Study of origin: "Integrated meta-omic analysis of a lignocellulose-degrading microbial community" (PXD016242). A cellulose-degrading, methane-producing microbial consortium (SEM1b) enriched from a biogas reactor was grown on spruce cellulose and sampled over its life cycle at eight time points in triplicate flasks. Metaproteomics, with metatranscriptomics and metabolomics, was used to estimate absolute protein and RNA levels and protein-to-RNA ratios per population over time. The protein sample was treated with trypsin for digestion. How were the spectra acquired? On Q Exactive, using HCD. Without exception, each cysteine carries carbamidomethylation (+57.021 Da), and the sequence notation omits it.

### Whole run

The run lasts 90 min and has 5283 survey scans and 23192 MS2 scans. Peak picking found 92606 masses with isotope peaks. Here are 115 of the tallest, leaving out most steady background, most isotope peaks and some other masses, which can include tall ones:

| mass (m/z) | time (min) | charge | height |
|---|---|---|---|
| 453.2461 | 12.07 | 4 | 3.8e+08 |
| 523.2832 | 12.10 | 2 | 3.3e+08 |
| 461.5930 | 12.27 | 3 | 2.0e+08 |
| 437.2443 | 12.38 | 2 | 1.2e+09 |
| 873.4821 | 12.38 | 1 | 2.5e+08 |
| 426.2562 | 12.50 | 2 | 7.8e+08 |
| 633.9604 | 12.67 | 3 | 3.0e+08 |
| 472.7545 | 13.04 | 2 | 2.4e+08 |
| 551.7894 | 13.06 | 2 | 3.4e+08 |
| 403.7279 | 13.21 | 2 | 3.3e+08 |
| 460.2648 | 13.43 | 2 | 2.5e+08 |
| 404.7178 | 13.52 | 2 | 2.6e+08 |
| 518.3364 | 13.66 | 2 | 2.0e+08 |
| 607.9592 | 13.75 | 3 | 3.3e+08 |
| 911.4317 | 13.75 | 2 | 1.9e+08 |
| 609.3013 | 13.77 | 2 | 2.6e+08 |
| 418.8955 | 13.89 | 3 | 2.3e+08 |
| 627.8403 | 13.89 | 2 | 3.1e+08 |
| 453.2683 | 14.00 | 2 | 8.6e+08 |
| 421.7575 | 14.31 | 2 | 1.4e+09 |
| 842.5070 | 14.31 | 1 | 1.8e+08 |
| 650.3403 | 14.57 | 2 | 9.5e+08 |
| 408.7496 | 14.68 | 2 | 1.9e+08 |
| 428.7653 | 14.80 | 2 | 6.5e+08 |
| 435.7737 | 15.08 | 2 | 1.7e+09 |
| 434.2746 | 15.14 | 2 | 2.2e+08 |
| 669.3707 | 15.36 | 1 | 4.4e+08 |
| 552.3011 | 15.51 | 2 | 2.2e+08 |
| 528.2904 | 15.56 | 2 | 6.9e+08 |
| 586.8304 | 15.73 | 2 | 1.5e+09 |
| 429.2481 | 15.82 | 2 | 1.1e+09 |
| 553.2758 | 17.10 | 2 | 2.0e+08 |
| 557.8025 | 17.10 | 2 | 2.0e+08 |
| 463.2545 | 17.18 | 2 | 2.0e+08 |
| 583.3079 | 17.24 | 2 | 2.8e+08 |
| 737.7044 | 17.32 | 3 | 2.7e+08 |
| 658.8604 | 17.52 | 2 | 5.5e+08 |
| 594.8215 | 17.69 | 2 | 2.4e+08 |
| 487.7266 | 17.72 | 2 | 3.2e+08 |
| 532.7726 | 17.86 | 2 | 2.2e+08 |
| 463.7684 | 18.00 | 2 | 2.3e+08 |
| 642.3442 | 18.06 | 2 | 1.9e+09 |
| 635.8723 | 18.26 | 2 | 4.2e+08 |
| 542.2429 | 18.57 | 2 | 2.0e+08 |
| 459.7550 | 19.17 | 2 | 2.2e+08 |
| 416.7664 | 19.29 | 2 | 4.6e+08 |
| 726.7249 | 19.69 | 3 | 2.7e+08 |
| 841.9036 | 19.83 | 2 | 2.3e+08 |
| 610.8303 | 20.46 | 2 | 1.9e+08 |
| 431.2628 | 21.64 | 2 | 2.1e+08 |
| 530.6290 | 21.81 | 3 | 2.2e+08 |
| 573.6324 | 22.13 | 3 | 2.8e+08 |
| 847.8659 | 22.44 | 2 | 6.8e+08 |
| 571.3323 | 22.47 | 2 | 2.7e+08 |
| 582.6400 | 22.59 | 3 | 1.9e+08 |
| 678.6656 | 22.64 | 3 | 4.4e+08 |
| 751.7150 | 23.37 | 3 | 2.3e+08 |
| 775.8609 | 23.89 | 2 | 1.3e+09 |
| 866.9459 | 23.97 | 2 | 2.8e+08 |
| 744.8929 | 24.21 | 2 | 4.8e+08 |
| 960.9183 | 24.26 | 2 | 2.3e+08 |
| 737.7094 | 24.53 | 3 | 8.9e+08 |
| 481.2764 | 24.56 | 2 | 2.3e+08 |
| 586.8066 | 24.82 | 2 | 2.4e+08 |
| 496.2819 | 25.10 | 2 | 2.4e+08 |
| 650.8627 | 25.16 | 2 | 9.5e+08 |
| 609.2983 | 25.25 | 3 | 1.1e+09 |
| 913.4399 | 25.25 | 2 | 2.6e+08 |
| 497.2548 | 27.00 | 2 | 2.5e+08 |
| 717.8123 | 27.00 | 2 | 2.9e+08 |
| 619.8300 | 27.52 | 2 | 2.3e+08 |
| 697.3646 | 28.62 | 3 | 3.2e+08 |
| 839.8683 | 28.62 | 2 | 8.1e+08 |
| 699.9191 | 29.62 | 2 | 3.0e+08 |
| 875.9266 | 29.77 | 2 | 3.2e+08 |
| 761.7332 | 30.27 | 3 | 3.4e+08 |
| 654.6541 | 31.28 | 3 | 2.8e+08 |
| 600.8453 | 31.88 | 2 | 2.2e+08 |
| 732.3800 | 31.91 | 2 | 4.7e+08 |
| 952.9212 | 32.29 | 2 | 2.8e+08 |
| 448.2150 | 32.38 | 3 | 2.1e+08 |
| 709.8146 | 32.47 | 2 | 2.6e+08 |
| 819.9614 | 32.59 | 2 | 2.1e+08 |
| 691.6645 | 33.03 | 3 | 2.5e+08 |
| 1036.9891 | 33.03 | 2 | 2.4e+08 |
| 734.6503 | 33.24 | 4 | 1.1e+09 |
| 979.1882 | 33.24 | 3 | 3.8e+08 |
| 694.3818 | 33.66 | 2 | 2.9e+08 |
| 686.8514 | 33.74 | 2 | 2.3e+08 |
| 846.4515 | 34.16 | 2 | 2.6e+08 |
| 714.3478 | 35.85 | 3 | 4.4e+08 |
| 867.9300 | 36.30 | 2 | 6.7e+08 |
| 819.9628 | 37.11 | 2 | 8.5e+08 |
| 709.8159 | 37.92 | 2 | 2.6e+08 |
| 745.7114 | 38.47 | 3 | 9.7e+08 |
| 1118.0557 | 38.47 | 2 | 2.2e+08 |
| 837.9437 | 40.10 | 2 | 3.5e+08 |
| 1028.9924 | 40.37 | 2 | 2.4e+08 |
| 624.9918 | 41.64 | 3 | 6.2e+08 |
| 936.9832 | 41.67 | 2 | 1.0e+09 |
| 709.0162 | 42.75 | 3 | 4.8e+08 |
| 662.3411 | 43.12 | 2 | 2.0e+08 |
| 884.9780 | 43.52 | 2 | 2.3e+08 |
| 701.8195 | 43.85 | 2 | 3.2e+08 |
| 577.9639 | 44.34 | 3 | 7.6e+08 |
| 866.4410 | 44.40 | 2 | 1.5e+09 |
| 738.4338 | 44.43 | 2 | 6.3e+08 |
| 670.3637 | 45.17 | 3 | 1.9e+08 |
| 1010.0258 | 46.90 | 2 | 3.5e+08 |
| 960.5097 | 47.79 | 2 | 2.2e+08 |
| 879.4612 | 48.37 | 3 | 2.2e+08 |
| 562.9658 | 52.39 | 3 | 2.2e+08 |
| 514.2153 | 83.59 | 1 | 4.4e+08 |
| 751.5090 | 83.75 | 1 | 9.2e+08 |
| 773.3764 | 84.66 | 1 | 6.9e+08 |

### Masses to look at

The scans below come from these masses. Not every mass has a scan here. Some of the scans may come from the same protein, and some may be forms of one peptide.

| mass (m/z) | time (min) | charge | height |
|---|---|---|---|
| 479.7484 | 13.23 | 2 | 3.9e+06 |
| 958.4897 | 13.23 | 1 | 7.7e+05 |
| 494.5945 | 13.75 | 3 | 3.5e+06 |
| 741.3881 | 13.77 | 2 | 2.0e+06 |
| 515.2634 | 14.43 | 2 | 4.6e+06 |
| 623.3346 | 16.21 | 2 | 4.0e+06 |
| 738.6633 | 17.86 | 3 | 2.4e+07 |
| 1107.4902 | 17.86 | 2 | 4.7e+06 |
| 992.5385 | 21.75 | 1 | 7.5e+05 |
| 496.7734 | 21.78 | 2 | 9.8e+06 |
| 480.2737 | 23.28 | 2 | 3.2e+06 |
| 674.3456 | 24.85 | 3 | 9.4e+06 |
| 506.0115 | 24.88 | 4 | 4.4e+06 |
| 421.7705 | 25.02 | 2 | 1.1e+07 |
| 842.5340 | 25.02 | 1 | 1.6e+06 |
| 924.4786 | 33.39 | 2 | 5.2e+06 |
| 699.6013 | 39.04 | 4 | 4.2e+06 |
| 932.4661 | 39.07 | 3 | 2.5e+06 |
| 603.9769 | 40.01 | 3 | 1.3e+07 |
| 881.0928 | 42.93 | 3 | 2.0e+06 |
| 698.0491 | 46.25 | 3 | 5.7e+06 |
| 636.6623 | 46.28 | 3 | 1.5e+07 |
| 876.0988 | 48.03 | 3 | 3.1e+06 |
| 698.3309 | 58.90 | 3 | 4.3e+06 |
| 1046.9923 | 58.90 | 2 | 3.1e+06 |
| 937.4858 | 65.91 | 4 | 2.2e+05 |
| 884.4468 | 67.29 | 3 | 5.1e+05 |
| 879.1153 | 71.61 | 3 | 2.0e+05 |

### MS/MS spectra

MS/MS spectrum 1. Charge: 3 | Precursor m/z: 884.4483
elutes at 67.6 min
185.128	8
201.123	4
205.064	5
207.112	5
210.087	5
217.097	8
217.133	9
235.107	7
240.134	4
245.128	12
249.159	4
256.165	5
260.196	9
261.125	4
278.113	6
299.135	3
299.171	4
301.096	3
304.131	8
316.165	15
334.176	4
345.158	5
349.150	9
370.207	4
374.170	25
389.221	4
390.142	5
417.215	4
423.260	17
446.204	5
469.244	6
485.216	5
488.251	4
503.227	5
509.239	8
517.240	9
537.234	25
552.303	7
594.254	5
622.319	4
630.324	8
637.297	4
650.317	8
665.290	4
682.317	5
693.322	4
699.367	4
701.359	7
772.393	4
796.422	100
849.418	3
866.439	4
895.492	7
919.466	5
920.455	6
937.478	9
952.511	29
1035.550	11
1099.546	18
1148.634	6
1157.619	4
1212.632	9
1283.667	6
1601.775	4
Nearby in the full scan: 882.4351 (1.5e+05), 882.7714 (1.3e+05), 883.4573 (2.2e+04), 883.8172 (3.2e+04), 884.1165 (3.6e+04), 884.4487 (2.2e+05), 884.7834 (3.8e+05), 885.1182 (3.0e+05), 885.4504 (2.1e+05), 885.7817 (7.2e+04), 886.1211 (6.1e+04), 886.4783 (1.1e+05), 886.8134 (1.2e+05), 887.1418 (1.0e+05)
Proposed peptide: FSVYNALAAIGTCALM[+15.9949]GVPFEYIK, probability 99%
Ions assigned:
185.128	int AL
205.064	int M[+15.9949]G
207.112	a2
217.097	b2-H2O
217.133	int PF-CO
235.107	b2
245.128	int PF
256.165	int ALA
260.196	y2
261.125	int LM[+15.9949]
278.113	int YN
299.171	int NAL
304.131	int M[+15.9949]GV
316.165	b3-H2O
334.176	b3
345.158	int CAL
349.150	int YNA
370.207	int NALA
374.170	int PFE
390.142	int GTCA
417.215	int LM[+15.9949]GV
423.260	y3
446.204	int TCAL
537.234	int PFEY
552.303	y4
594.254	b5-NH3
650.317	int PFEYI
665.290	b6-NH3
682.317	b6
699.367	y5
796.422	y6
849.418	b8-NH3
866.439	b8
895.492	y7
919.466	b9-H2O
920.455	b9-NH3
937.478	b9
952.511	y8
1035.550	y9-CH4SO
1099.546	y9
1148.634	y10-CH4SO
1212.632	y10
1283.667	y11
1601.775	y14

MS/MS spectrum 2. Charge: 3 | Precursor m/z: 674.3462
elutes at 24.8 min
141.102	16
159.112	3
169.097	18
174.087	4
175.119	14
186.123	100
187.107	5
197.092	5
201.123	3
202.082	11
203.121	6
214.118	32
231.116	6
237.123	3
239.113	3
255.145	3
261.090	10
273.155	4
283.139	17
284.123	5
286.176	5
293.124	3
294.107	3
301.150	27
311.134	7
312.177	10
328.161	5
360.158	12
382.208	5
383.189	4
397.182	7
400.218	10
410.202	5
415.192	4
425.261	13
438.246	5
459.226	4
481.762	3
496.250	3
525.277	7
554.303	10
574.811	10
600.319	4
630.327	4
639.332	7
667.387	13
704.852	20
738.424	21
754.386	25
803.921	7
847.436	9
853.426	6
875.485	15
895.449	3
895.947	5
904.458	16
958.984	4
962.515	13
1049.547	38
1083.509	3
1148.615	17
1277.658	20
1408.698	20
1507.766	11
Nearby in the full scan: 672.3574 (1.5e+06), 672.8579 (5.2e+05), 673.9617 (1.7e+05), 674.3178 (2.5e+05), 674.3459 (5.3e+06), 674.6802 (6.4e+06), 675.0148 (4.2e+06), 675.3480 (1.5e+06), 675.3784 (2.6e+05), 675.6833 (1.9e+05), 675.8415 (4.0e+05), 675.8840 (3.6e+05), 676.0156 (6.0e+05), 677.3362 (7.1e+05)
Proposed peptide: NVNSVVMEVSSHALELHR, probability 99%
Ions assigned:
159.112	int SV-CO
169.097	int SV-H2O
174.087	int NS-CO
175.119	y1
186.123	a2
187.107	int SV
197.092	b2-NH3
202.082	int NS
203.121	int VM-CO
214.118	b2
231.116	int VM
261.090	int ME
283.139	int VNS-H2O
286.176	int SVV
301.150	int VNS
311.134	b3-NH3
312.177	y2
328.161	b3
360.158	int VME
397.182	b4-H2O
400.218	int VNSV
415.192	b4
425.261	y3
438.246	y7++
459.226	int VVME
481.762	y8++
496.250	b5-H2O
525.277	y9++
554.303	y4
574.811	y10++
630.327	y11-H2O++
639.332	y11++
667.387	y5
704.852	y12++
738.424	y6
754.386	y13++
803.921	y14++
847.436	y15++
875.485	y7
895.449	y16-H2O++
895.947	y16-NH3++
904.458	y16++
962.515	y8
1049.547	y9
1148.615	y10
1277.658	y11
1408.698	y12
1507.766	y13

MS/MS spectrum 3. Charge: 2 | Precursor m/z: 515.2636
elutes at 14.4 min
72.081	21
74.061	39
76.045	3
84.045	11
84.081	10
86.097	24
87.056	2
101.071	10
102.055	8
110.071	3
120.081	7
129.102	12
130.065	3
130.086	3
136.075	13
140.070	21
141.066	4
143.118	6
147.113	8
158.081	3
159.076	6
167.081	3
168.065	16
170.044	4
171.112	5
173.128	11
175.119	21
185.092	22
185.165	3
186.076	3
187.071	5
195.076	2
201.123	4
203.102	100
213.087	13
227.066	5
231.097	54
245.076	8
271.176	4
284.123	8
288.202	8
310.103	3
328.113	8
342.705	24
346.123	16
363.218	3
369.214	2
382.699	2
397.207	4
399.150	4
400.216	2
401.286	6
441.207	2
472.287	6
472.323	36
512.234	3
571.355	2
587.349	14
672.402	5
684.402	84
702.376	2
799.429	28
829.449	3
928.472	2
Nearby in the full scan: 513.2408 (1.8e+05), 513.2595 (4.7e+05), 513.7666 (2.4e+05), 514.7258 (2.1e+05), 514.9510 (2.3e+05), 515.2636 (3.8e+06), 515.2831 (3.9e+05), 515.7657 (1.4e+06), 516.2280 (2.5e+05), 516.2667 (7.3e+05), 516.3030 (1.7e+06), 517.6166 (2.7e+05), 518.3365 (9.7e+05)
Proposed peptide: TEDPDAIIR, probability 99%
Ions assigned:
74.061	a1
84.045	Imm-E-H2O
86.097	Imm-L/I
102.055	Imm-E
159.076	int DA-CO
175.119	y1
187.071	int DA
203.102	a2
213.087	b2-H2O
227.066	int ED-H2O
231.097	b2
245.076	int ED
271.176	y2-NH3
284.123	int PDA
288.202	y2
328.113	b3-H2O
342.705	y6++
346.123	b3
397.207	int PDAI
399.150	int DPDA
400.216	y7++
401.286	y3
472.323	y4
587.349	y5
684.402	y6
799.429	y7
928.472	y8

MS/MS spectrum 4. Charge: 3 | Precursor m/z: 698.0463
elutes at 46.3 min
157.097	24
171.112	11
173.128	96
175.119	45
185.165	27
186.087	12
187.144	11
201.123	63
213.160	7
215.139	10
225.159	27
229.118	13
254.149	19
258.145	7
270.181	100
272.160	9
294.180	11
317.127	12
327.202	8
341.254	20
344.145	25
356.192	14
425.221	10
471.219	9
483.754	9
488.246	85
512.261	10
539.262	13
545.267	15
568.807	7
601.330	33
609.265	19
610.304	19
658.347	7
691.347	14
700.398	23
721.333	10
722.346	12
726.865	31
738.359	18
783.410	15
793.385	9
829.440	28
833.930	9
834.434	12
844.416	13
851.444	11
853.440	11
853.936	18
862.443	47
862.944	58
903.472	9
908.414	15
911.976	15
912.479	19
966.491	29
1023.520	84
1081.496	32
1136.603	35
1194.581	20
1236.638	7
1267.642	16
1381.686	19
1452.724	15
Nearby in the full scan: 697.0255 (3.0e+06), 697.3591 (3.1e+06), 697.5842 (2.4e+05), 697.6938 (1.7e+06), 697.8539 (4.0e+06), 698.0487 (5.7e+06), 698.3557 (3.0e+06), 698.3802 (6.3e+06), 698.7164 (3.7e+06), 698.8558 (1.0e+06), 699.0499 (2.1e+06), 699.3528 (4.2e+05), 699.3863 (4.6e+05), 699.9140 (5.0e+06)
Proposed peptide: VGLVGTIANMIGHEVLPTDR, probability 99%
Ions assigned:
157.097	b2
171.112	int GL
175.119	y1
185.165	int LV-CO
186.087	int AN
187.144	int TI-CO
201.123	int EV-CO
213.160	int LV
215.139	int TI
229.118	int EV
254.149	int GTI-H2O
258.145	int VGT
270.181	b3
272.160	int GTI
317.127	int ANM
327.202	int GLVG
471.219	y4-NH3
483.754	y8++
488.246	y4
512.261	y9++
568.807	y10++
601.330	y5
691.347	y12++
700.398	y6
726.865	y13++
783.410	y14++
829.440	y7
833.930	y15++
834.434	y15++ M+1
853.440	y16-H2O++
853.936	y16-NH3++
862.443	y16++
862.944	y16++ M+1
911.976	y17++
912.479	y17++ M+1
966.491	y8
1023.520	y9
1136.603	y10
1267.642	y11
1381.686	y12
1452.724	y13

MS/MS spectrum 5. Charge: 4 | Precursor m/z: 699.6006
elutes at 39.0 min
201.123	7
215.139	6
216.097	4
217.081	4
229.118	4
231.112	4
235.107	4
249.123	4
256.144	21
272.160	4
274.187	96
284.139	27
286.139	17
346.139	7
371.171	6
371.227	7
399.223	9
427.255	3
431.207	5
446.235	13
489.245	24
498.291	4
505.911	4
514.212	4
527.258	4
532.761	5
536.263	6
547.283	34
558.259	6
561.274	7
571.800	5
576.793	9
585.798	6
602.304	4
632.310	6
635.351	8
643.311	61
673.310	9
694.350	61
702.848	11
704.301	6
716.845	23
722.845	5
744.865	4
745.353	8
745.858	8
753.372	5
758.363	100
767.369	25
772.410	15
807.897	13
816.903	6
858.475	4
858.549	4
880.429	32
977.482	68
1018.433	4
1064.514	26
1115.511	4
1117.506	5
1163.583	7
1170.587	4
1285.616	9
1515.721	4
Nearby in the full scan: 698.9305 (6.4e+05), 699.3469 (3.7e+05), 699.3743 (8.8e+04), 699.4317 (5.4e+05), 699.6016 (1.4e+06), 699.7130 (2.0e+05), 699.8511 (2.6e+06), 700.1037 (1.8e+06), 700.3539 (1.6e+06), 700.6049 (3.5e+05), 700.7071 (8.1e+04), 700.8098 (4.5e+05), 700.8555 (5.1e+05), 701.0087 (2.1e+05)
Proposed peptide: AVDIVHHPDSVDFTVVSPWFTGDVR, probability 99%
Ions assigned:
201.123	int TV
229.118	int DI
231.112	int FT-H2O
249.123	int FT
256.144	int PW-CO
274.187	y2
284.139	int PW
286.139	b3
371.171	int SPW
371.227	a4
399.223	b4
431.207	int PWF
446.235	y4
489.245	y8++
498.291	b5
514.212	int PDSVD
527.258	b10-H2O++
532.761	y9++
536.263	b10++
547.283	y5
576.793	b11-H2O++
585.798	b11++
635.351	b6
643.311	b12++
694.350	y6
704.301	int PWFTGD
716.845	b13++
758.363	b14-H2O++
767.369	b14++
772.410	b7
807.897	b15-H2O++
816.903	b15++
880.429	y7
977.482	y8
1064.514	y9
1163.583	y10
1170.587	b11
1285.616	b12
1515.721	b14-H2O
Likely also present: EIIALLLAGGQGSR, 2+, precursor 699.41. Ions: b4 427.255, y6 561.274, y7 632.310, y9 858.475

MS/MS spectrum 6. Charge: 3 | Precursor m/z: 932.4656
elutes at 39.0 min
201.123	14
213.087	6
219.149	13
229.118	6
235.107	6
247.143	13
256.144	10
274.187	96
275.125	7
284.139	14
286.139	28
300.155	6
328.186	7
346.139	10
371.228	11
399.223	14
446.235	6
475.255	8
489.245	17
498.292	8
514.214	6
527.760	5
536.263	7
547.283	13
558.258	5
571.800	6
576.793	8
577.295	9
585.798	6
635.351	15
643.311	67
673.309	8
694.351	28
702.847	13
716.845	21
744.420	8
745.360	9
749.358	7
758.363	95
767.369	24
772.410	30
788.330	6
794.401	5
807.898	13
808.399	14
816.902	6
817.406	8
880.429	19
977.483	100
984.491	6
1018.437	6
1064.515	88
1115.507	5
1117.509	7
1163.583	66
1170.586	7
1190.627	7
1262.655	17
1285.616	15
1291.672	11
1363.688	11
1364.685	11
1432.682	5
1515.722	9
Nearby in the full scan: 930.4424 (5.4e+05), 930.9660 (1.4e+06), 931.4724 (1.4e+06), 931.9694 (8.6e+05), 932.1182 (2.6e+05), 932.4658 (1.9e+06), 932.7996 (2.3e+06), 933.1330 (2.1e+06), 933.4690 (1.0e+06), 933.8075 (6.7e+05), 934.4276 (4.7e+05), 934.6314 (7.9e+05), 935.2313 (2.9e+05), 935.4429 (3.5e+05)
The same neutral mass as scan 5, in a different charge state and at about the same time. Recurring here: scan 5's y4, y5, y6, y7, y8, y8++, y9 and y10.
Proposed peptide: AVDIVHHPDSVDFTVVSPWFTGDVR, probability 99%
Ions assigned:
201.123	int TV
213.087	int PD
229.118	int DI
256.144	int PW-CO
274.187	y2
275.125	int HH
284.139	int PW
286.139	b3
328.186	int VDI
371.228	a4
399.223	b4
446.235	y4
489.245	y8++
498.292	b5
514.214	int PDSVD
536.263	b10++
547.283	y5
576.793	b11-H2O++
577.295	b11-H2O++ M+1
585.798	b11++
635.351	b6
643.311	b12++
694.351	y6
716.845	b13++
758.363	b14-H2O++
767.369	b14++
772.410	b7
807.898	b15-H2O++
808.399	b15-H2O++ M+1
816.902	b15++
817.406	b15++ M+1
880.429	y7
977.483	y8
984.491	b9
1064.515	y9
1163.583	y10
1170.586	b11
1262.655	y11
1285.616	b12
1363.688	y12
1364.685	y12 M+1
1432.682	b13
1515.722	b14-H2O

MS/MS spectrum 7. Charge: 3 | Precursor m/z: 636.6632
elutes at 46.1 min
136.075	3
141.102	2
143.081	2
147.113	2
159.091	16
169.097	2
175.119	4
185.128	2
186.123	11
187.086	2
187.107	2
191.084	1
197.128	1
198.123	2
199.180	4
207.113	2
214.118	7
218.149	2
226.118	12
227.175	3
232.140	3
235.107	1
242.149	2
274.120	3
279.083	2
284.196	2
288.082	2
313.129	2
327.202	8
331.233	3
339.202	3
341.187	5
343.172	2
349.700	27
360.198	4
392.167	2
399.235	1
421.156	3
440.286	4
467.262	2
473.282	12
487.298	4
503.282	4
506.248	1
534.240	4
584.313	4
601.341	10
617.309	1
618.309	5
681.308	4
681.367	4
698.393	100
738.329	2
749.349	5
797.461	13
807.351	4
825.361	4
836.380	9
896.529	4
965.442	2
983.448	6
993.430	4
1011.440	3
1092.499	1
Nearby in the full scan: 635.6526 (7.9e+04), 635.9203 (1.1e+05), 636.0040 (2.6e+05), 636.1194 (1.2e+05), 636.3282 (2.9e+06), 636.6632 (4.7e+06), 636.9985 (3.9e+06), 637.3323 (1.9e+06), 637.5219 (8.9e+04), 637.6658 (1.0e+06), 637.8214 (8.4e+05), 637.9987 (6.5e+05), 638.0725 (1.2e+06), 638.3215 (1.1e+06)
Proposed peptide: NVLIITDGVFSMDGDIAK, probability 99%
Ions assigned:
147.113	y1
186.123	a2
214.118	b2
218.149	y2
327.202	b3
331.233	y3
440.286	b4
503.282	y5
618.309	y6
749.349	y7
836.380	y8
965.442	y9-H2O
983.448	y9
Likely also present: AAMM[+15.9949]LFGSWVVPQIQGR, 3+, precursor 636.33. Ions: b2 143.081, y1 175.119, y2 232.140, b3 274.120, y3 360.198, b4 421.156, y4 473.282, b5 534.240, y5 601.341, b6 681.308, y6 698.393, b7 738.329, y7 797.461, b8 825.361, y8 896.529, b9 1011.440

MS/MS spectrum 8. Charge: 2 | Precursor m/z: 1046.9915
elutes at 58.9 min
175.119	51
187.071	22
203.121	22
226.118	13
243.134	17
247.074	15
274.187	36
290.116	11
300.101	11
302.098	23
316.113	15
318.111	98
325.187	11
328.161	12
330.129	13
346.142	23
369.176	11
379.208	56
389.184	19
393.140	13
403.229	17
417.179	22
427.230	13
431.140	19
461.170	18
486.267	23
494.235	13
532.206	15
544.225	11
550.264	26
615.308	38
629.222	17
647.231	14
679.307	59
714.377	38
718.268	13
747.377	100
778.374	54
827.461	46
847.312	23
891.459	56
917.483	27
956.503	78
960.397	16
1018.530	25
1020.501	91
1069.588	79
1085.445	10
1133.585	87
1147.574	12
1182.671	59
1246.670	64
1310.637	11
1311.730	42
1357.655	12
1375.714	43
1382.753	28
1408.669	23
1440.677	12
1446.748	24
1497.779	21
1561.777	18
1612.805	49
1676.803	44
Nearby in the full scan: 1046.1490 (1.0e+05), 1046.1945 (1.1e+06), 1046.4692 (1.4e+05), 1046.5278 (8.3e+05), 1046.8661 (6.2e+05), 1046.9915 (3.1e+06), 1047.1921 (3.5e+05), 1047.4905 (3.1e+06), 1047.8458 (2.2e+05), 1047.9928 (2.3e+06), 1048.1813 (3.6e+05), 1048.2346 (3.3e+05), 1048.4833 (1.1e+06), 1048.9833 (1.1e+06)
Proposed peptide: ADMVDDAELIELVEM[+15.9949]EVR, probability 75%
Ions assigned:
175.119	y1
187.071	b2
243.134	int EL
247.074	int DM
274.187	y2
290.116	a3
300.101	b3-H2O
302.098	int DDA
316.113	int DAE
318.111	b3
330.129	int VDD
346.142	int DMV
389.184	a4
403.229	y3
417.179	b4
431.140	int DDAE
461.170	int DMVD
486.267	y4-CH4SO
532.206	b5
550.264	y4
615.308	y5-CH4SO
629.222	b6-H2O
647.231	b6
679.307	y5
714.377	y6-CH4SO
718.268	b7
778.374	y6
827.461	y7-CH4SO
847.312	b8
891.459	y7
956.503	y8-CH4SO
960.397	b9
1020.501	y8
1069.588	y9-CH4SO
1133.585	y9
1182.671	y10-CH4SO
1246.670	y10
1375.714	y11
1382.753	y12-CH4SO
1446.748	y12
1497.779	y13-CH4SO
1561.777	y13
1612.805	y14-CH4SO
1676.803	y14

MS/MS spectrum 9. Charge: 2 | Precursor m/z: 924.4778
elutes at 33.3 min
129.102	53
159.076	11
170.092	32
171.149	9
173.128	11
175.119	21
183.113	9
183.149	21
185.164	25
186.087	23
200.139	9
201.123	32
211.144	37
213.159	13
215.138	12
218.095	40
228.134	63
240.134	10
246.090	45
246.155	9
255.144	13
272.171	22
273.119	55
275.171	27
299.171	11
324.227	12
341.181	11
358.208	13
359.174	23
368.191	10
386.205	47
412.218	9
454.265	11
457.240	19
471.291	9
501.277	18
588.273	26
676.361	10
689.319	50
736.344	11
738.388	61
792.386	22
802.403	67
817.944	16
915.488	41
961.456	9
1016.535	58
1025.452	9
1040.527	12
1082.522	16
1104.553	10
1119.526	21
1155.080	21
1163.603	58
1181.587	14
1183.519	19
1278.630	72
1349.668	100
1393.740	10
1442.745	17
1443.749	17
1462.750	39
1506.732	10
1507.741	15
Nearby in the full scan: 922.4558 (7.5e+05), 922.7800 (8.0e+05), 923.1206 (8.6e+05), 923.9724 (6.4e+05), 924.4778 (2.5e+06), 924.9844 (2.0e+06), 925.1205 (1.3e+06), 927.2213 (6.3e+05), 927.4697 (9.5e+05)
Proposed peptide: ISGQLADFTIITSDNPR, probability 99%
Ions assigned:
173.128	a2
175.119	y1
183.113	b2-H2O
186.087	int GQ
201.123	b2
215.138	int TI
240.134	b3-H2O
255.144	y2-NH3
272.171	y2
273.119	int SGQ
299.171	int GQL
358.208	a4
368.191	b4-H2O
386.205	b4
588.273	y5
689.319	y6
802.403	y7
915.488	y8
1016.535	y9
1163.603	y10
1278.630	y11
1349.668	y12
1462.750	b14

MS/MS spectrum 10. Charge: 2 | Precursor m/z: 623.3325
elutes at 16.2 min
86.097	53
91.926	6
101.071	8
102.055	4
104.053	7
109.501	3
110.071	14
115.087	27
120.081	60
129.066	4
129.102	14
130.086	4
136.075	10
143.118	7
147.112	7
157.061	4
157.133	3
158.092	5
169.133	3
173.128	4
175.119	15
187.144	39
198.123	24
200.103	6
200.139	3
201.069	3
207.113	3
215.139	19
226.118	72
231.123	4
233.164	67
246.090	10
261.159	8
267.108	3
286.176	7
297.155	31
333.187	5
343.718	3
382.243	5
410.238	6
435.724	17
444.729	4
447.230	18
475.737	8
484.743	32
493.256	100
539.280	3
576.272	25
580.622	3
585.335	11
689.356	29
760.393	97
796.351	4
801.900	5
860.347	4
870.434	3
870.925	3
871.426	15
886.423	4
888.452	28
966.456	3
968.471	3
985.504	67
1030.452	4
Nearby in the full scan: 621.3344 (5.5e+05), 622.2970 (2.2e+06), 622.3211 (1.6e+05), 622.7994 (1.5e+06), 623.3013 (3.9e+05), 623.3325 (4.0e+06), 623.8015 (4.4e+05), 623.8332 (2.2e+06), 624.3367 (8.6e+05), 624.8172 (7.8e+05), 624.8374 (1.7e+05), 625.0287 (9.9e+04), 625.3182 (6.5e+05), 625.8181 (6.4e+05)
Proposed peptide: FIPQAIENGTR, probability 99%
Ions assigned:
86.097	Imm-L/I
101.071	Imm-Q
102.055	Imm-E
120.081	Imm-F
158.092	y1-NH3
175.119	y1
198.123	int PQ-CO
200.103	int QA
226.118	int PQ
233.164	a2
261.159	b2
297.155	int PQA
333.187	y3
410.238	int IPQA
435.724	y8-H2O++
444.729	y8++
447.230	y4
484.743	y9-NH3++
493.256	y9++
539.280	int PQAIE
576.272	y5
689.356	y6
760.393	y7
870.434	y8-H2O
871.426	y8-NH3
888.452	y8
968.471	y9-NH3
985.504	y9

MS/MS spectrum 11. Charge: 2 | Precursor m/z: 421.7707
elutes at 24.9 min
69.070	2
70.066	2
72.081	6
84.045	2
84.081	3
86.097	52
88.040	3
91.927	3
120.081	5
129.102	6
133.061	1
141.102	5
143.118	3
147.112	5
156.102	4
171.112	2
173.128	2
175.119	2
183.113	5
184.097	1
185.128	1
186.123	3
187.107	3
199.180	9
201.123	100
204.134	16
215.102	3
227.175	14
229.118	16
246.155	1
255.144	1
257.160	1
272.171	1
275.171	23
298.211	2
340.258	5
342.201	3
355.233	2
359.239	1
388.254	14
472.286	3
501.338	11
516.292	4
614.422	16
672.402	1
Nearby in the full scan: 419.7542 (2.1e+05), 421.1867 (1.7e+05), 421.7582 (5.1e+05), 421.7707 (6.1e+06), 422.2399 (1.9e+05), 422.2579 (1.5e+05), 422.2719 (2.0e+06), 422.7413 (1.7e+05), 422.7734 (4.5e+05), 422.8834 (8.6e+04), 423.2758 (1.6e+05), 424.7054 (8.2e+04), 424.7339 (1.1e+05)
Proposed peptide: DIILLAGK, probability 99%
Ions assigned:
84.081	Imm-K-NH3
86.097	Imm-L/I
88.040	a1
129.102	y1-H2O
147.112	y1
185.128	int LA
186.123	y2-H2O
187.107	y2-NH3
199.180	int II-CO
201.123	a2
204.134	y2
227.175	int II
229.118	b2
257.160	y3-H2O
275.171	y3
298.211	int LLA
340.258	int IIL
342.201	b3
355.233	int LLAG
388.254	y4
501.338	y5
614.422	y6

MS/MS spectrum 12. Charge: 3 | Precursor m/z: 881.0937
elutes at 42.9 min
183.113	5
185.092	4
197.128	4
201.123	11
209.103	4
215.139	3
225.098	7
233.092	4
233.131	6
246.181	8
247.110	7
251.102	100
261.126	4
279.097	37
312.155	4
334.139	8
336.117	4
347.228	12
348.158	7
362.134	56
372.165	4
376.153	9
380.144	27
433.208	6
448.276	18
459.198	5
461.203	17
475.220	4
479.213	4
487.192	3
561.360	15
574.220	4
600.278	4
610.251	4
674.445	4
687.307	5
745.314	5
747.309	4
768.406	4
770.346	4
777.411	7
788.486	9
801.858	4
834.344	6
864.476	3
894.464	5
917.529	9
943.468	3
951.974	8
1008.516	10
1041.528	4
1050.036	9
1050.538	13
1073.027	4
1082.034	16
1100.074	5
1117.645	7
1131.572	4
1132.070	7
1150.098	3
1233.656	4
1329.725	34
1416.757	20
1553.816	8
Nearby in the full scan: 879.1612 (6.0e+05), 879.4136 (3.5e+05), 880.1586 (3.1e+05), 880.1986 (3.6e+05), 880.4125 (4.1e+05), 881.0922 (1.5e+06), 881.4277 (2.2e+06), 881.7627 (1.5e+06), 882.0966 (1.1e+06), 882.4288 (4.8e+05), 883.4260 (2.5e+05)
Proposed peptide: DYTVM[+15.9949]IDYAHSPDSLENILTTVK, probability 99%
Ions assigned:
183.113	int TV-H2O
185.092	int SP
197.128	int LT-H2O
201.123	int TV
209.103	int AH
215.139	int LT
225.098	int HS
233.131	int M[+15.9949]I-CO
246.181	y2
247.110	int VM[+15.9949]
251.102	a2
261.126	int M[+15.9949]I
279.097	b2
347.228	y3
348.158	int TVM[+15.9949]
362.134	b3-H2O
372.165	int YAH
376.153	int M[+15.9949]ID
380.144	b3
448.276	y4
459.198	int YAHS
461.203	b4-H2O
475.220	int VM[+15.9949]ID
479.213	b4
487.192	int DYAH
561.360	y5
674.445	y6
768.406	y14-H2O++
777.411	y14++
788.486	y7
894.464	y16++
917.529	y8
943.468	y17-NH3++
951.974	y17++
1008.516	y18++
1050.036	y19-CH4SO++
1050.538	y19-CH4SO++ M+1
1073.027	y19-H2O++
1082.034	y19++
1117.645	y10
1131.572	y20++
1132.070	y20++ M+1
1329.725	y12
1416.757	y13
1553.816	y14

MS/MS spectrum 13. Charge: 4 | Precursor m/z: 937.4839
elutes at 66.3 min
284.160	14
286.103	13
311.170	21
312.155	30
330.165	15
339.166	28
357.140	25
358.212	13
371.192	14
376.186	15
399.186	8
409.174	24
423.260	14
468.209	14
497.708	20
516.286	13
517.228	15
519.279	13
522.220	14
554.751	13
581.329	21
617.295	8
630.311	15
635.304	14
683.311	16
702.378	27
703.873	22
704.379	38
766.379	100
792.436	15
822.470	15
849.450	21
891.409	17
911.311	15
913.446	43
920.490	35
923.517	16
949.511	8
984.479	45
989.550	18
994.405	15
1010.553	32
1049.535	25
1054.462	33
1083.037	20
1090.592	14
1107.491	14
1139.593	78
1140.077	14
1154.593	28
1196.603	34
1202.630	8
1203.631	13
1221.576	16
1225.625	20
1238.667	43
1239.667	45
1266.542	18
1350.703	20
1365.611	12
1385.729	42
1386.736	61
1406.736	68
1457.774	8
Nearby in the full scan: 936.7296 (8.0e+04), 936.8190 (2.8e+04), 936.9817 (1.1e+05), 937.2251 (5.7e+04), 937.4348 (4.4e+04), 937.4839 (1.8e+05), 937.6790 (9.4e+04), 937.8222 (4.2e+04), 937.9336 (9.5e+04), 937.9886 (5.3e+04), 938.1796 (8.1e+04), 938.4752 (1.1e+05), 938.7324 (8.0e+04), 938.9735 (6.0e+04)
Proposed peptide: no reliable match
Seems to contain ions of: QLEYLDEYPDVVFACCGGGSNFAGIAFPFLM[+15.9949]DK, 4+, precursor 937.43. Ions: b3 371.192, y3 409.174, y6 766.379, b7 891.409, y7 913.446, y10 1154.593, y11 1225.625

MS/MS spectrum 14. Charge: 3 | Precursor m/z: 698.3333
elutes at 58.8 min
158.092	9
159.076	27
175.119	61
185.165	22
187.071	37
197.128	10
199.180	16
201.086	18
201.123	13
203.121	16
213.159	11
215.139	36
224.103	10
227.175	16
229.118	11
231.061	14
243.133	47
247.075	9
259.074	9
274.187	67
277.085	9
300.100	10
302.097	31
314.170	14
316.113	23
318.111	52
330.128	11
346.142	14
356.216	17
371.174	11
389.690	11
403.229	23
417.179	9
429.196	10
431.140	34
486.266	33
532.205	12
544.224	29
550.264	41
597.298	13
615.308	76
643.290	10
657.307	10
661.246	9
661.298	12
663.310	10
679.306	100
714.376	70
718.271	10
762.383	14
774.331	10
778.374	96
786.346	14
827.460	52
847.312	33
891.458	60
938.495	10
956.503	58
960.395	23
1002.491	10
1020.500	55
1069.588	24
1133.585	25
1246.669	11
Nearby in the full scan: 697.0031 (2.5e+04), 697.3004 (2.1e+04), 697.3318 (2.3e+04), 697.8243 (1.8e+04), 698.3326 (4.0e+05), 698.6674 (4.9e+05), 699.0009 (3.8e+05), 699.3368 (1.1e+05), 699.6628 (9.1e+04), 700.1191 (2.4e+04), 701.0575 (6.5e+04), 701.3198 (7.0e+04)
Proposed peptide: ADMVDDAELIELVEM[+15.9949]EVR, probability 75%
Ions assigned:
158.092	y1-NH3
159.076	a2
175.119	y1
185.165	int LV-CO
187.071	b2
199.180	int LI-CO
201.086	int AE
201.123	int VE-CO
213.159	int LV
215.139	int EL-CO
227.175	int LI
229.118	int VE
231.061	int DD
243.133	int EL
247.075	int DM
259.074	int EM[+15.9949]-H2O
274.187	y2
277.085	int EM[+15.9949]
300.100	b3-H2O
302.097	int DDA
314.170	int AEL
316.113	int DAE
318.111	b3
330.128	int VDD
346.142	int DMV
356.216	int ELI
389.690	y6++
403.229	y3
417.179	b4
429.196	int DAEL
431.140	int DDAE
486.266	y4-CH4SO
532.205	b5
550.264	y4
615.308	y5-CH4SO
661.298	y5-H2O
679.306	y5
714.376	y6-CH4SO
718.271	b7
778.374	y6
827.460	y7-CH4SO
847.312	b8
891.458	y7
956.503	y8-CH4SO
960.395	b9
1002.491	y8-H2O
1020.500	y8
1069.588	y9-CH4SO
1133.585	y9
1246.669	y10

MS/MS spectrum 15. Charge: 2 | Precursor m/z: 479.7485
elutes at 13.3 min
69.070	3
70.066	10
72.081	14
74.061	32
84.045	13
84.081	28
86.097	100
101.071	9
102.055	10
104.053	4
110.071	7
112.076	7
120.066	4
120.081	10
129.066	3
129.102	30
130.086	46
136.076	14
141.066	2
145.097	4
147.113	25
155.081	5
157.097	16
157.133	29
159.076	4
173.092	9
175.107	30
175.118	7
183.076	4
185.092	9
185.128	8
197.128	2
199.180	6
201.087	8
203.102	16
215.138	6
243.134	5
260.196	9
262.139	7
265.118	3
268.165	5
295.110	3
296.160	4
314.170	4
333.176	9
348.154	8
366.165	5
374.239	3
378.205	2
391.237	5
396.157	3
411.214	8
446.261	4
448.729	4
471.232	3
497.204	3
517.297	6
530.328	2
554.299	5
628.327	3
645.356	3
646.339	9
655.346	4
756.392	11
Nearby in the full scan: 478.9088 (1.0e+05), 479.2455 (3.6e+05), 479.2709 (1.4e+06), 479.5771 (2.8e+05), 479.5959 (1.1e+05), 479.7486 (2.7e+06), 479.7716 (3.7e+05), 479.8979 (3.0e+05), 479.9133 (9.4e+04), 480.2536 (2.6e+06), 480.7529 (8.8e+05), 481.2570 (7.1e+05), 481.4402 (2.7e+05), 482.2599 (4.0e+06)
Proposed peptide: TTTTYMIK, probability 99%
Ions assigned:
74.061	a1
84.081	Imm-K-NH3
86.097	Imm-L/I
104.053	Imm-M
129.102	y1-H2O
130.086	y1-NH3
136.076	Imm-Y
147.113	y1
175.107	a2
185.092	b2-H2O
203.102	b2
260.196	y2
265.118	int TY
295.110	int YM
348.154	int TTY-H2O
366.165	int TTY
391.237	y3
396.157	int TYM
471.232	prec-NH3++
497.204	int TTYM
554.299	y4
655.346	y5
756.392	y6

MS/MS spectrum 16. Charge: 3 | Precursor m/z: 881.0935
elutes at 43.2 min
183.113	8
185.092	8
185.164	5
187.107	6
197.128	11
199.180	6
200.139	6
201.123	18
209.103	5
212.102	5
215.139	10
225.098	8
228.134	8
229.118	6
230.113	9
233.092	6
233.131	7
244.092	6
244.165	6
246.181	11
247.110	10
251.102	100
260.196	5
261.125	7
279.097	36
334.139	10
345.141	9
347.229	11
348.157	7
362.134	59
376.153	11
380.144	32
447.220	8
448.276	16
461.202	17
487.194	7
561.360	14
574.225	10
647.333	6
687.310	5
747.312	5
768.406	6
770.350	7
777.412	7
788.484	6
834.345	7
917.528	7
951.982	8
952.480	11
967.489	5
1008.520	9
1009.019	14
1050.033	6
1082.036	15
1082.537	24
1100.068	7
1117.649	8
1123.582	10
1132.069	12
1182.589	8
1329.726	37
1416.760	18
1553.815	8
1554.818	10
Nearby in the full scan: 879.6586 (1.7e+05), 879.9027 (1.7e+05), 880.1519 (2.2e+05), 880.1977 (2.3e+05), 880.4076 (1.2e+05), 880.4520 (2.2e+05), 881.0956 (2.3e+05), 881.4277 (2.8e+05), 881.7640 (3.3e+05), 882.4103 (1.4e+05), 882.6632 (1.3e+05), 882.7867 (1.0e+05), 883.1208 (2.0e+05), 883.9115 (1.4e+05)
Same precursor as scan 12 and at about the same time. Shared peaks include that scan's y10, y12, y13, y14, y14++, y17++, y18++ and y19++.
Proposed peptide: DYTVM[+15.9949]IDYAHSPDSLENILTTVK, probability 99%
Ions assigned:
183.113	int TV-H2O
185.092	int SP
197.128	int LT-H2O
200.139	int NI-CO
201.123	int TV
209.103	int AH
215.139	int LT
225.098	int HS
228.134	int NI
229.118	int ID
233.131	int M[+15.9949]I-CO
244.092	int EN
246.181	y2
247.110	int VM[+15.9949]
251.102	a2
261.125	int M[+15.9949]I
279.097	b2
347.229	y3
348.157	int TVM[+15.9949]
362.134	b3-H2O
376.153	int M[+15.9949]ID
380.144	b3
448.276	y4
461.202	b4-H2O
487.194	int DYAH
561.360	y5
768.406	y14-H2O++
777.412	y14++
788.484	y7
917.528	y8
951.982	y17++
952.480	y17++ M+1
1008.520	y18++
1009.019	y18++ M+1
1050.033	y19-CH4SO++
1082.036	y19++
1082.537	y19++ M+1
1117.649	y10
1329.726	y12
1416.760	y13
1553.815	y14
1554.818	y14 M+1

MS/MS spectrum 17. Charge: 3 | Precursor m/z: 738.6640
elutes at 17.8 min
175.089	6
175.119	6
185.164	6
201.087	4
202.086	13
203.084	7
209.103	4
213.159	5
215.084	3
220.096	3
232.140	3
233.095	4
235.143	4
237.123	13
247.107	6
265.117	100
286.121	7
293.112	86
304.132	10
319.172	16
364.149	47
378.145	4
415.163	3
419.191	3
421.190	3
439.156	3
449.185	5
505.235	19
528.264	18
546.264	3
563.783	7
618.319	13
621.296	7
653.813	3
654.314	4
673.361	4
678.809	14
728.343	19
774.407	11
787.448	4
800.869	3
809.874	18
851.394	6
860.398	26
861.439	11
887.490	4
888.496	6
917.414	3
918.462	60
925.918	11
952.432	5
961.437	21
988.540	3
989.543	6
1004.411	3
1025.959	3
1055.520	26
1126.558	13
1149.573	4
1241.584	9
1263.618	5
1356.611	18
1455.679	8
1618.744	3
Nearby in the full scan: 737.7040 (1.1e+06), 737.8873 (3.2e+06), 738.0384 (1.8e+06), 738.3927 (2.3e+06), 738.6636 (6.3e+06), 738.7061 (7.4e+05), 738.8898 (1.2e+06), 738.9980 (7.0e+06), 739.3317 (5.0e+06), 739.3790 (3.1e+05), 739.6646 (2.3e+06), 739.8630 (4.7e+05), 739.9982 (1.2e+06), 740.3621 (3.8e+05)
Proposed peptide: YEAMTYVDDAHGSGVLGESGR, probability 99%
Ions assigned:
175.089	int AM-CO
175.119	y1
185.164	int VL-CO
201.087	int EA
203.084	int AM
209.103	int AH
213.159	int VL
215.084	int MT-H2O
232.140	y2
233.095	int MT
265.117	a2
286.121	int AMT-H2O
293.112	b2
304.132	int AMT
319.172	y3
364.149	b3
439.156	int DDAH
505.235	y5
528.264	y11++
563.783	y12++
618.319	y6
621.296	y13++
678.809	y14++
728.343	y15++
774.407	y8
800.869	y16-H2O++
809.874	y16++
851.394	y17-H2O++
860.398	y17++
861.439	y9
917.414	y18-NH3++
918.462	y10
925.918	y18++
952.432	y19-H2O++
961.437	y19++
1025.959	y20++
1055.520	y11
1126.558	y12
1241.584	y13
1356.611	y14
1455.679	y15
1618.744	y16

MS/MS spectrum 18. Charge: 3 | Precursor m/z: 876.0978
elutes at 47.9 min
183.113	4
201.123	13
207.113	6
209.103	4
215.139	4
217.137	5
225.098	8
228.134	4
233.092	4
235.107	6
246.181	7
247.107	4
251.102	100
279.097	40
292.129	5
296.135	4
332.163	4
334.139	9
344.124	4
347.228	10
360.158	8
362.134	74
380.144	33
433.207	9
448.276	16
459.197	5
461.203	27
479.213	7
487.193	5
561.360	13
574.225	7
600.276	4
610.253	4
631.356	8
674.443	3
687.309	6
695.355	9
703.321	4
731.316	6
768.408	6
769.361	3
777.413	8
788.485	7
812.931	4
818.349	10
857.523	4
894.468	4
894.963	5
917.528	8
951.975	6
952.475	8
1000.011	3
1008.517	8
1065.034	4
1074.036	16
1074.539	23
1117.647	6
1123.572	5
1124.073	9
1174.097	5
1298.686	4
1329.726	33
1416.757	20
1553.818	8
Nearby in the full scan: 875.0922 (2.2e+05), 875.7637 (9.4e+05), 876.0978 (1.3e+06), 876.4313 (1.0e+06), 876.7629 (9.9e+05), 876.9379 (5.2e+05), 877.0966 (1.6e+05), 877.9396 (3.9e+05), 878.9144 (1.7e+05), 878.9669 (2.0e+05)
Proposed peptide: DYTVMIDYAHSPDSLENILTTVK via the M+1 peak, probability 99%
Ions assigned:
183.113	int TV-H2O
201.123	int TV
207.113	int YA-CO
209.103	int AH
215.139	int LT
225.098	int HS
228.134	int NI
235.107	int YA
246.181	y2
251.102	a2
279.097	b2
296.135	int AHS
332.163	int TVM
347.228	y3
360.158	int MID
362.134	b3-H2O
380.144	b3
448.276	y4
459.197	int YAHS
461.203	b4-H2O
479.213	b4
487.193	int DYAH
561.360	y5
610.253	b5
674.443	y6
768.408	y14-H2O++
777.413	y14++
788.485	y7
812.931	y15++
894.468	y16++
894.963	y16++ M+1
917.528	y8
951.975	y17++
952.475	y17++ M+1
1000.011	y18-NH3++
1008.517	y18++
1065.034	y19-H2O++
1074.036	y19++
1074.539	y19++ M+1
1117.647	y10
1123.572	y20++
1124.073	y20++ M+1
1174.097	y21++
1329.726	y12
1416.757	y13
1553.818	y14

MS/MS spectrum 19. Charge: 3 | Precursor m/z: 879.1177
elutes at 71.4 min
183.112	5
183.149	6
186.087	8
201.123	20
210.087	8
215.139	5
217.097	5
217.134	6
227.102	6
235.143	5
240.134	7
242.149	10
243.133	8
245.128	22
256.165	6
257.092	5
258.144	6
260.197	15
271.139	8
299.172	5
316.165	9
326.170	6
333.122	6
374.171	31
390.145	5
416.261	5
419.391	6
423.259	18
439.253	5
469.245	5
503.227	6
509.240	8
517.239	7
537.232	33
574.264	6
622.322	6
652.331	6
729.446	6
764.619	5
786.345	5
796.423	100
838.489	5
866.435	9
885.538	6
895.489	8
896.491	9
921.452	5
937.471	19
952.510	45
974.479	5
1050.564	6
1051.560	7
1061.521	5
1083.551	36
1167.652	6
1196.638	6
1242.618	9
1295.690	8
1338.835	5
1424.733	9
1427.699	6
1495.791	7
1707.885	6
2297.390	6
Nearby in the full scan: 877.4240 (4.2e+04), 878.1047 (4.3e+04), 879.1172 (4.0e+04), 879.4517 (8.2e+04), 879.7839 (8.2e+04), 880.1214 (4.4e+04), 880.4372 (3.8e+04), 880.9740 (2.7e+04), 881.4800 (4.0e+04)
Compared with scan 1, the neutral mass is about 15.99 Da lighter. Shared peaks include scan 1's b8, b9, y2, y3, y6, y7 and y8. Shifted by that mass: that scan's y9 to 1083.551, y10 to 1196.638.
Proposed peptide: FSVYNALAAIGTCALMGVPFEYIK, probability 90%
Ions assigned:
186.087	int NA
217.097	b2-H2O
217.134	int PF-CO
242.149	int AIG
245.128	int PF
256.165	int ALA
260.197	y2
299.172	int NAL
316.165	b3-H2O
333.122	int TCA
374.171	int PFE
390.145	int GTCA
423.259	y3
537.232	int PFEY
796.423	y6
866.435	b8
895.489	y7
896.491	y7 M+1
937.471	b9
952.510	y8
1050.564	b10
1051.560	b10 M+1
1083.551	y9
1196.638	y10
1427.699	y12

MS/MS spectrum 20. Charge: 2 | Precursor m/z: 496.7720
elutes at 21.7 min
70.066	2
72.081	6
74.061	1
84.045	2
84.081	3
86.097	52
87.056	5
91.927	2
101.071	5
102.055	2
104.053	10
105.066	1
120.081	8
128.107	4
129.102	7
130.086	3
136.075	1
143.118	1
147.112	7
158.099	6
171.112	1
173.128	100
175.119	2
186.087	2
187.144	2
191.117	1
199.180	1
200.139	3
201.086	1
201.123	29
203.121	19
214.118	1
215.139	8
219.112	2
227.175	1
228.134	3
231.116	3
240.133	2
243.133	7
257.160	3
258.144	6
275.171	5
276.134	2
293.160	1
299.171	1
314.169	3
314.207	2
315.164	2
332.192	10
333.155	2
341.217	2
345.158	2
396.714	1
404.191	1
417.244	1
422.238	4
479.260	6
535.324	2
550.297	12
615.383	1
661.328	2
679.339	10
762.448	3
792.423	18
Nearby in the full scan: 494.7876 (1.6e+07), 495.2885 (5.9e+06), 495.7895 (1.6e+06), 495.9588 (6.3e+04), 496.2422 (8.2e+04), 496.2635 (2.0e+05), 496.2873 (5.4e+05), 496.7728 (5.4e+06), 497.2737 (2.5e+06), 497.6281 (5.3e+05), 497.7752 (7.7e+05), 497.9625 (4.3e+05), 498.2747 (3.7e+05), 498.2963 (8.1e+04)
Proposed peptide: SILEAFGQK, probability 99%
Ions assigned:
84.045	Imm-E-H2O
84.081	Imm-K-NH3
86.097	Imm-L/I
101.071	Imm-Q
102.055	Imm-E
120.081	Imm-F
129.102	y1-H2O
130.086	y1-NH3
147.112	y1
173.128	a2
186.087	int GQ
191.117	int AF-CO
199.180	int IL-CO
201.086	int EA
201.123	b2
215.139	int LE-CO
219.112	int AF
227.175	int IL
240.133	y4++
243.133	int LE
257.160	y2-H2O
258.144	y2-NH3
275.171	y2
276.134	int AFG
314.169	int LEA
314.207	b3
315.164	y3-NH3
332.192	y3
333.155	int FGQ
396.714	y7++
404.191	int AFGQ
479.260	y4
550.297	y5
661.328	y6-H2O
679.339	y6
792.423	y7

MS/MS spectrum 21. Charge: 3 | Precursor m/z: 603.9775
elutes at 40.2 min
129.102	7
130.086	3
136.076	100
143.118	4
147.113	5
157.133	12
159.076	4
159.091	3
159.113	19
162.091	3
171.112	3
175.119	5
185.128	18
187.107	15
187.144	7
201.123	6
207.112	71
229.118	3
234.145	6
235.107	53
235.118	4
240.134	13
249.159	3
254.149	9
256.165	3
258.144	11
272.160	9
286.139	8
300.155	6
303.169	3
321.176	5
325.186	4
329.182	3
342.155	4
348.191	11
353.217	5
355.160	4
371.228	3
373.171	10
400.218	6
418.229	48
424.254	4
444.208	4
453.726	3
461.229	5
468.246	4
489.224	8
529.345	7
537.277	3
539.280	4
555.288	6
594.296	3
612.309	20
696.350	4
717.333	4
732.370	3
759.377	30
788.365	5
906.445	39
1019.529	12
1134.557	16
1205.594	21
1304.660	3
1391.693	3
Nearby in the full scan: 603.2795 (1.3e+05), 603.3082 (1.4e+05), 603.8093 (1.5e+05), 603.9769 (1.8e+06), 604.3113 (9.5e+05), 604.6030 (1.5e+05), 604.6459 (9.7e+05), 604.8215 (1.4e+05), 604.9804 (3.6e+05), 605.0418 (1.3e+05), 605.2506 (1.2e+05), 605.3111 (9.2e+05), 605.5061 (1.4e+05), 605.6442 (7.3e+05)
Proposed peptide: YALASVADIFFGHPSSK, probability 99%
Ions assigned:
129.102	y1-H2O
130.086	y1-NH3
136.076	Imm-Y
143.118	int VA-CO
147.113	y1
157.133	int AL-CO
159.076	int AS
159.113	int SV-CO
171.112	int VA
185.128	int AL
187.107	int SV
201.123	int DI-CO
207.112	a2
229.118	int DI
234.145	y2
235.107	b2
235.118	int HP
240.134	int ASV-H2O
254.149	int LAS-H2O
256.165	int ALA
258.144	int ASV
272.160	int LAS
286.139	int VAD
300.155	int ADI
303.169	y3-H2O
321.176	y3
329.182	int ASVA
342.155	int FGH
348.191	b3
371.228	int LASV
373.171	int SVAD
400.218	y4-H2O
418.229	y4
453.726	y8++
489.224	int FFGH
537.277	y5-H2O
555.288	y5
594.296	y6-H2O
612.309	y6
696.350	y13++
759.377	y7
906.445	y8
1019.529	y9
1134.557	y10
1205.594	y11
1304.660	y12
1391.693	y13

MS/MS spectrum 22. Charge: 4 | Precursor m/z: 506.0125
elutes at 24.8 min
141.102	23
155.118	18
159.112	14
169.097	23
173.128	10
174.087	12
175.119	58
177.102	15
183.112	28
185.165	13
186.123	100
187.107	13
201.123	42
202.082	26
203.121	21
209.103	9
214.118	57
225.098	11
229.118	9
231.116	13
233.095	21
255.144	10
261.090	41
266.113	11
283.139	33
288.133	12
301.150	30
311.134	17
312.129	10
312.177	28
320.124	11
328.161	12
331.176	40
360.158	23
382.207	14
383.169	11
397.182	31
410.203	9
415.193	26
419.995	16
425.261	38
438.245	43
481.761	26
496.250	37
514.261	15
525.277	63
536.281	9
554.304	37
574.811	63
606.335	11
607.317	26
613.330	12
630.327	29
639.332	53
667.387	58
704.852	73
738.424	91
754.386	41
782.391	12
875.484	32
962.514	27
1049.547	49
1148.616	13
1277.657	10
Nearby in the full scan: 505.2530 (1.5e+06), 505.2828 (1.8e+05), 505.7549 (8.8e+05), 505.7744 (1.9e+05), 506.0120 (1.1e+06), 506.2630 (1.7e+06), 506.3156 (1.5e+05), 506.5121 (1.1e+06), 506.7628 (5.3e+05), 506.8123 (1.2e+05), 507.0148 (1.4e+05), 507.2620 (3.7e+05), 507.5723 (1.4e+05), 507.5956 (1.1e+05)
The same neutral mass as scan 2, at another charge and at about the same time. Recurring here: scan 2's y9, y9++, y10, y10++, y11, y11++, y12++ and y13++.
Proposed peptide: NVNSVVMEVSSHALELHR, probability 99%
Ions assigned:
159.112	int SV-CO
169.097	int SV-H2O
174.087	int NS-CO
175.119	y1
186.123	a2
187.107	int SV
201.123	int EV-CO
202.082	int NS
203.121	int VM-CO
209.103	int HA
214.118	b2
225.098	int SH
229.118	int EV
231.116	int VM
233.095	int ME-CO
261.090	int ME
283.139	int VNS-H2O
301.150	int VNS
311.134	b3-NH3
312.129	int SSH
312.177	y2
328.161	b3
360.158	int VME
383.169	int SSHA
397.182	b4-H2O
415.193	b4
425.261	y3
438.245	y7++
481.761	y8++
496.250	b5-H2O
514.261	b5
525.277	y9++
536.281	y14+++
554.304	y4
574.811	y10++
613.330	b6
630.327	y11-H2O++
639.332	y11++
667.387	y5
704.852	y12++
738.424	y6
754.386	y13++
875.484	y7
962.514	y8
1049.547	y9
1148.616	y10
1277.657	y11

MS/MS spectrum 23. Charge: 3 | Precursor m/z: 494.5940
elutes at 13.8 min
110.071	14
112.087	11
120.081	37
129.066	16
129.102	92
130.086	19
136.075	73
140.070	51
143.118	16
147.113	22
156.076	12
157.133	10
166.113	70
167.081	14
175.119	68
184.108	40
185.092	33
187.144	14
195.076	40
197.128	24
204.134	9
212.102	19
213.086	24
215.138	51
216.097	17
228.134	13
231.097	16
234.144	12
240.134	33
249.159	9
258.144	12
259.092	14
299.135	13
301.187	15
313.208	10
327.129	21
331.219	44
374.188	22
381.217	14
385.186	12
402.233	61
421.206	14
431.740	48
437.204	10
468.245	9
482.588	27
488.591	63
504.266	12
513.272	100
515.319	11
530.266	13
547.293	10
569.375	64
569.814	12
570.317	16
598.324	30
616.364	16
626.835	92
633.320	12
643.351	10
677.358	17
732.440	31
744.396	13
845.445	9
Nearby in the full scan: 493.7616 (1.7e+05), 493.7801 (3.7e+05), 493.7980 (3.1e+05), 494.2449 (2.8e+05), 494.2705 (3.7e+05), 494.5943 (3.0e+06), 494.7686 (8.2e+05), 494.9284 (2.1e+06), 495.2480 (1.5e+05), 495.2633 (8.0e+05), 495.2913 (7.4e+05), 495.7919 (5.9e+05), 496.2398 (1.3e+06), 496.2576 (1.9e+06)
Proposed peptide: QTGGLYTTITDRR, probability 99%
Ions assigned:
112.087	Imm-R-NH3
136.075	Imm-Y
166.113	y2++
175.119	y1
187.144	int TI-CO
197.128	int TI-H2O
212.102	b2-H2O
213.086	b2-NH3
215.138	int TI
216.097	int TGG
228.134	int GGL
313.208	y2-H2O
327.129	b4-NH3
331.219	y2
381.217	y6++
431.740	y7++
488.591	prec-H2O+++
504.266	y8-H2O++
513.272	y8++
530.266	y4-NH3
547.293	y4
569.814	y9++
570.317	y9++ M+1
598.324	y10++
626.835	y11++
643.351	y5-NH3
677.358	y12++
744.396	y6-NH3
845.445	y7-NH3

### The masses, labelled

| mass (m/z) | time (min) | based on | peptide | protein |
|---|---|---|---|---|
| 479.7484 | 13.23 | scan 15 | TTTTYMIK | murE |
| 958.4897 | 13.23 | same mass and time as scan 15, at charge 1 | TTTTYMIK | murE |
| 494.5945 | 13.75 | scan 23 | QTGGLYTTITDRR | murE |
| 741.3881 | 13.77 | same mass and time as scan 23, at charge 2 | QTGGLYTTITDRR | murE |
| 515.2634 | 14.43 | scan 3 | TEDPDAIIR | murE |
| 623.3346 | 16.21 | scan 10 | FIPQAIENGTR | murE |
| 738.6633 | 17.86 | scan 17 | YEAMTYVDDAHGSGVLGESGR | 8-amino-7-ketopelargonate synthase (A0A1H2ZYZ6) |
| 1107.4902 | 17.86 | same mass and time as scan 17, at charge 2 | YEAMTYVDDAHGSGVLGESGR | 8-amino-7-ketopelargonate synthase (A0A1H2ZYZ6) |
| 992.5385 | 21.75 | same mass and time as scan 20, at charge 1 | SILEAFGQK | murE |
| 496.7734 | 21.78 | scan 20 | SILEAFGQK | murE |
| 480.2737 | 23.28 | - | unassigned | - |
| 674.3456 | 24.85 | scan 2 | NVNSVVMEVSSHALELHR | murE |
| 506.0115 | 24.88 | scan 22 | NVNSVVMEVSSHALELHR | murE |
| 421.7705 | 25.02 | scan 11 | DIILLAGK | murE |
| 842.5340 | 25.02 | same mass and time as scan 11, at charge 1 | DIILLAGK | murE |
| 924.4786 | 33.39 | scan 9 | ISGQLADFTIITSDNPR | murE |
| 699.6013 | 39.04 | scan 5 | AVDIVHHPDSVDFTVVSPWFTGDVR | murE |
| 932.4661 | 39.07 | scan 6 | AVDIVHHPDSVDFTVVSPWFTGDVR | murE |
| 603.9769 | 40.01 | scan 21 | YALASVADIFFGHPSSK | murE |
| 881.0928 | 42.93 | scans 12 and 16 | DYTVM[+15.9949]IDYAHSPDSLENILTTVK | murE |
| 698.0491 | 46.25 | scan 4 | VGLVGTIANMIGHEVLPTDR | murE |
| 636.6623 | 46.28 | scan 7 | NVLIITDGVFSMDGDIAK | 8-amino-7-ketopelargonate synthase (A0A1H2ZYZ6) |
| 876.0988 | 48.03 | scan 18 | DYTVMIDYAHSPDSLENILTTVK via the M+1 peak | murE |
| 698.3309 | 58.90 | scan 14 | ADMVDDAELIELVEM[+15.9949]EVR (uncertain) | - |
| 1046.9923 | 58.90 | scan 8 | ADMVDDAELIELVEM[+15.9949]EVR (uncertain) | - |
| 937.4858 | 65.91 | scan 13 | unassigned | - |
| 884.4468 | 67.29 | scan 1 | FSVYNALAAIGTCALM[+15.9949]GVPFEYIK | murE |
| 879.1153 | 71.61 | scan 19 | FSVYNALAAIGTCALMGVPFEYIK | murE |

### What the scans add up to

- Scans 1, 2, 3, 4, 5, 6, 9, 10, 11, 12, 15, 16, 18, 19, 20, 21, 22 and 23: 13 peptides of UDP-N-acetylmuramoyl-L-alanyl-D-glutamate--2,6-diaminopimelate ligase (murE, A3DE31, Acetivibrio thermocellus). These scans cover residues 52-62, 86-102, 115-151, 170-187, 262-286, 293-316, 336-358, 386-411, 419-431 and 445-452 of its 485 residues.
- Scans 7 and 17: 2 peptides of 8-amino-7-ketopelargonate synthase (SAMN05660923_01919, A0A1H2ZYZ6, Tepidimicrobium xylanilyticum). These scans cover residues 174-191 and 202-222 of its 396 residues.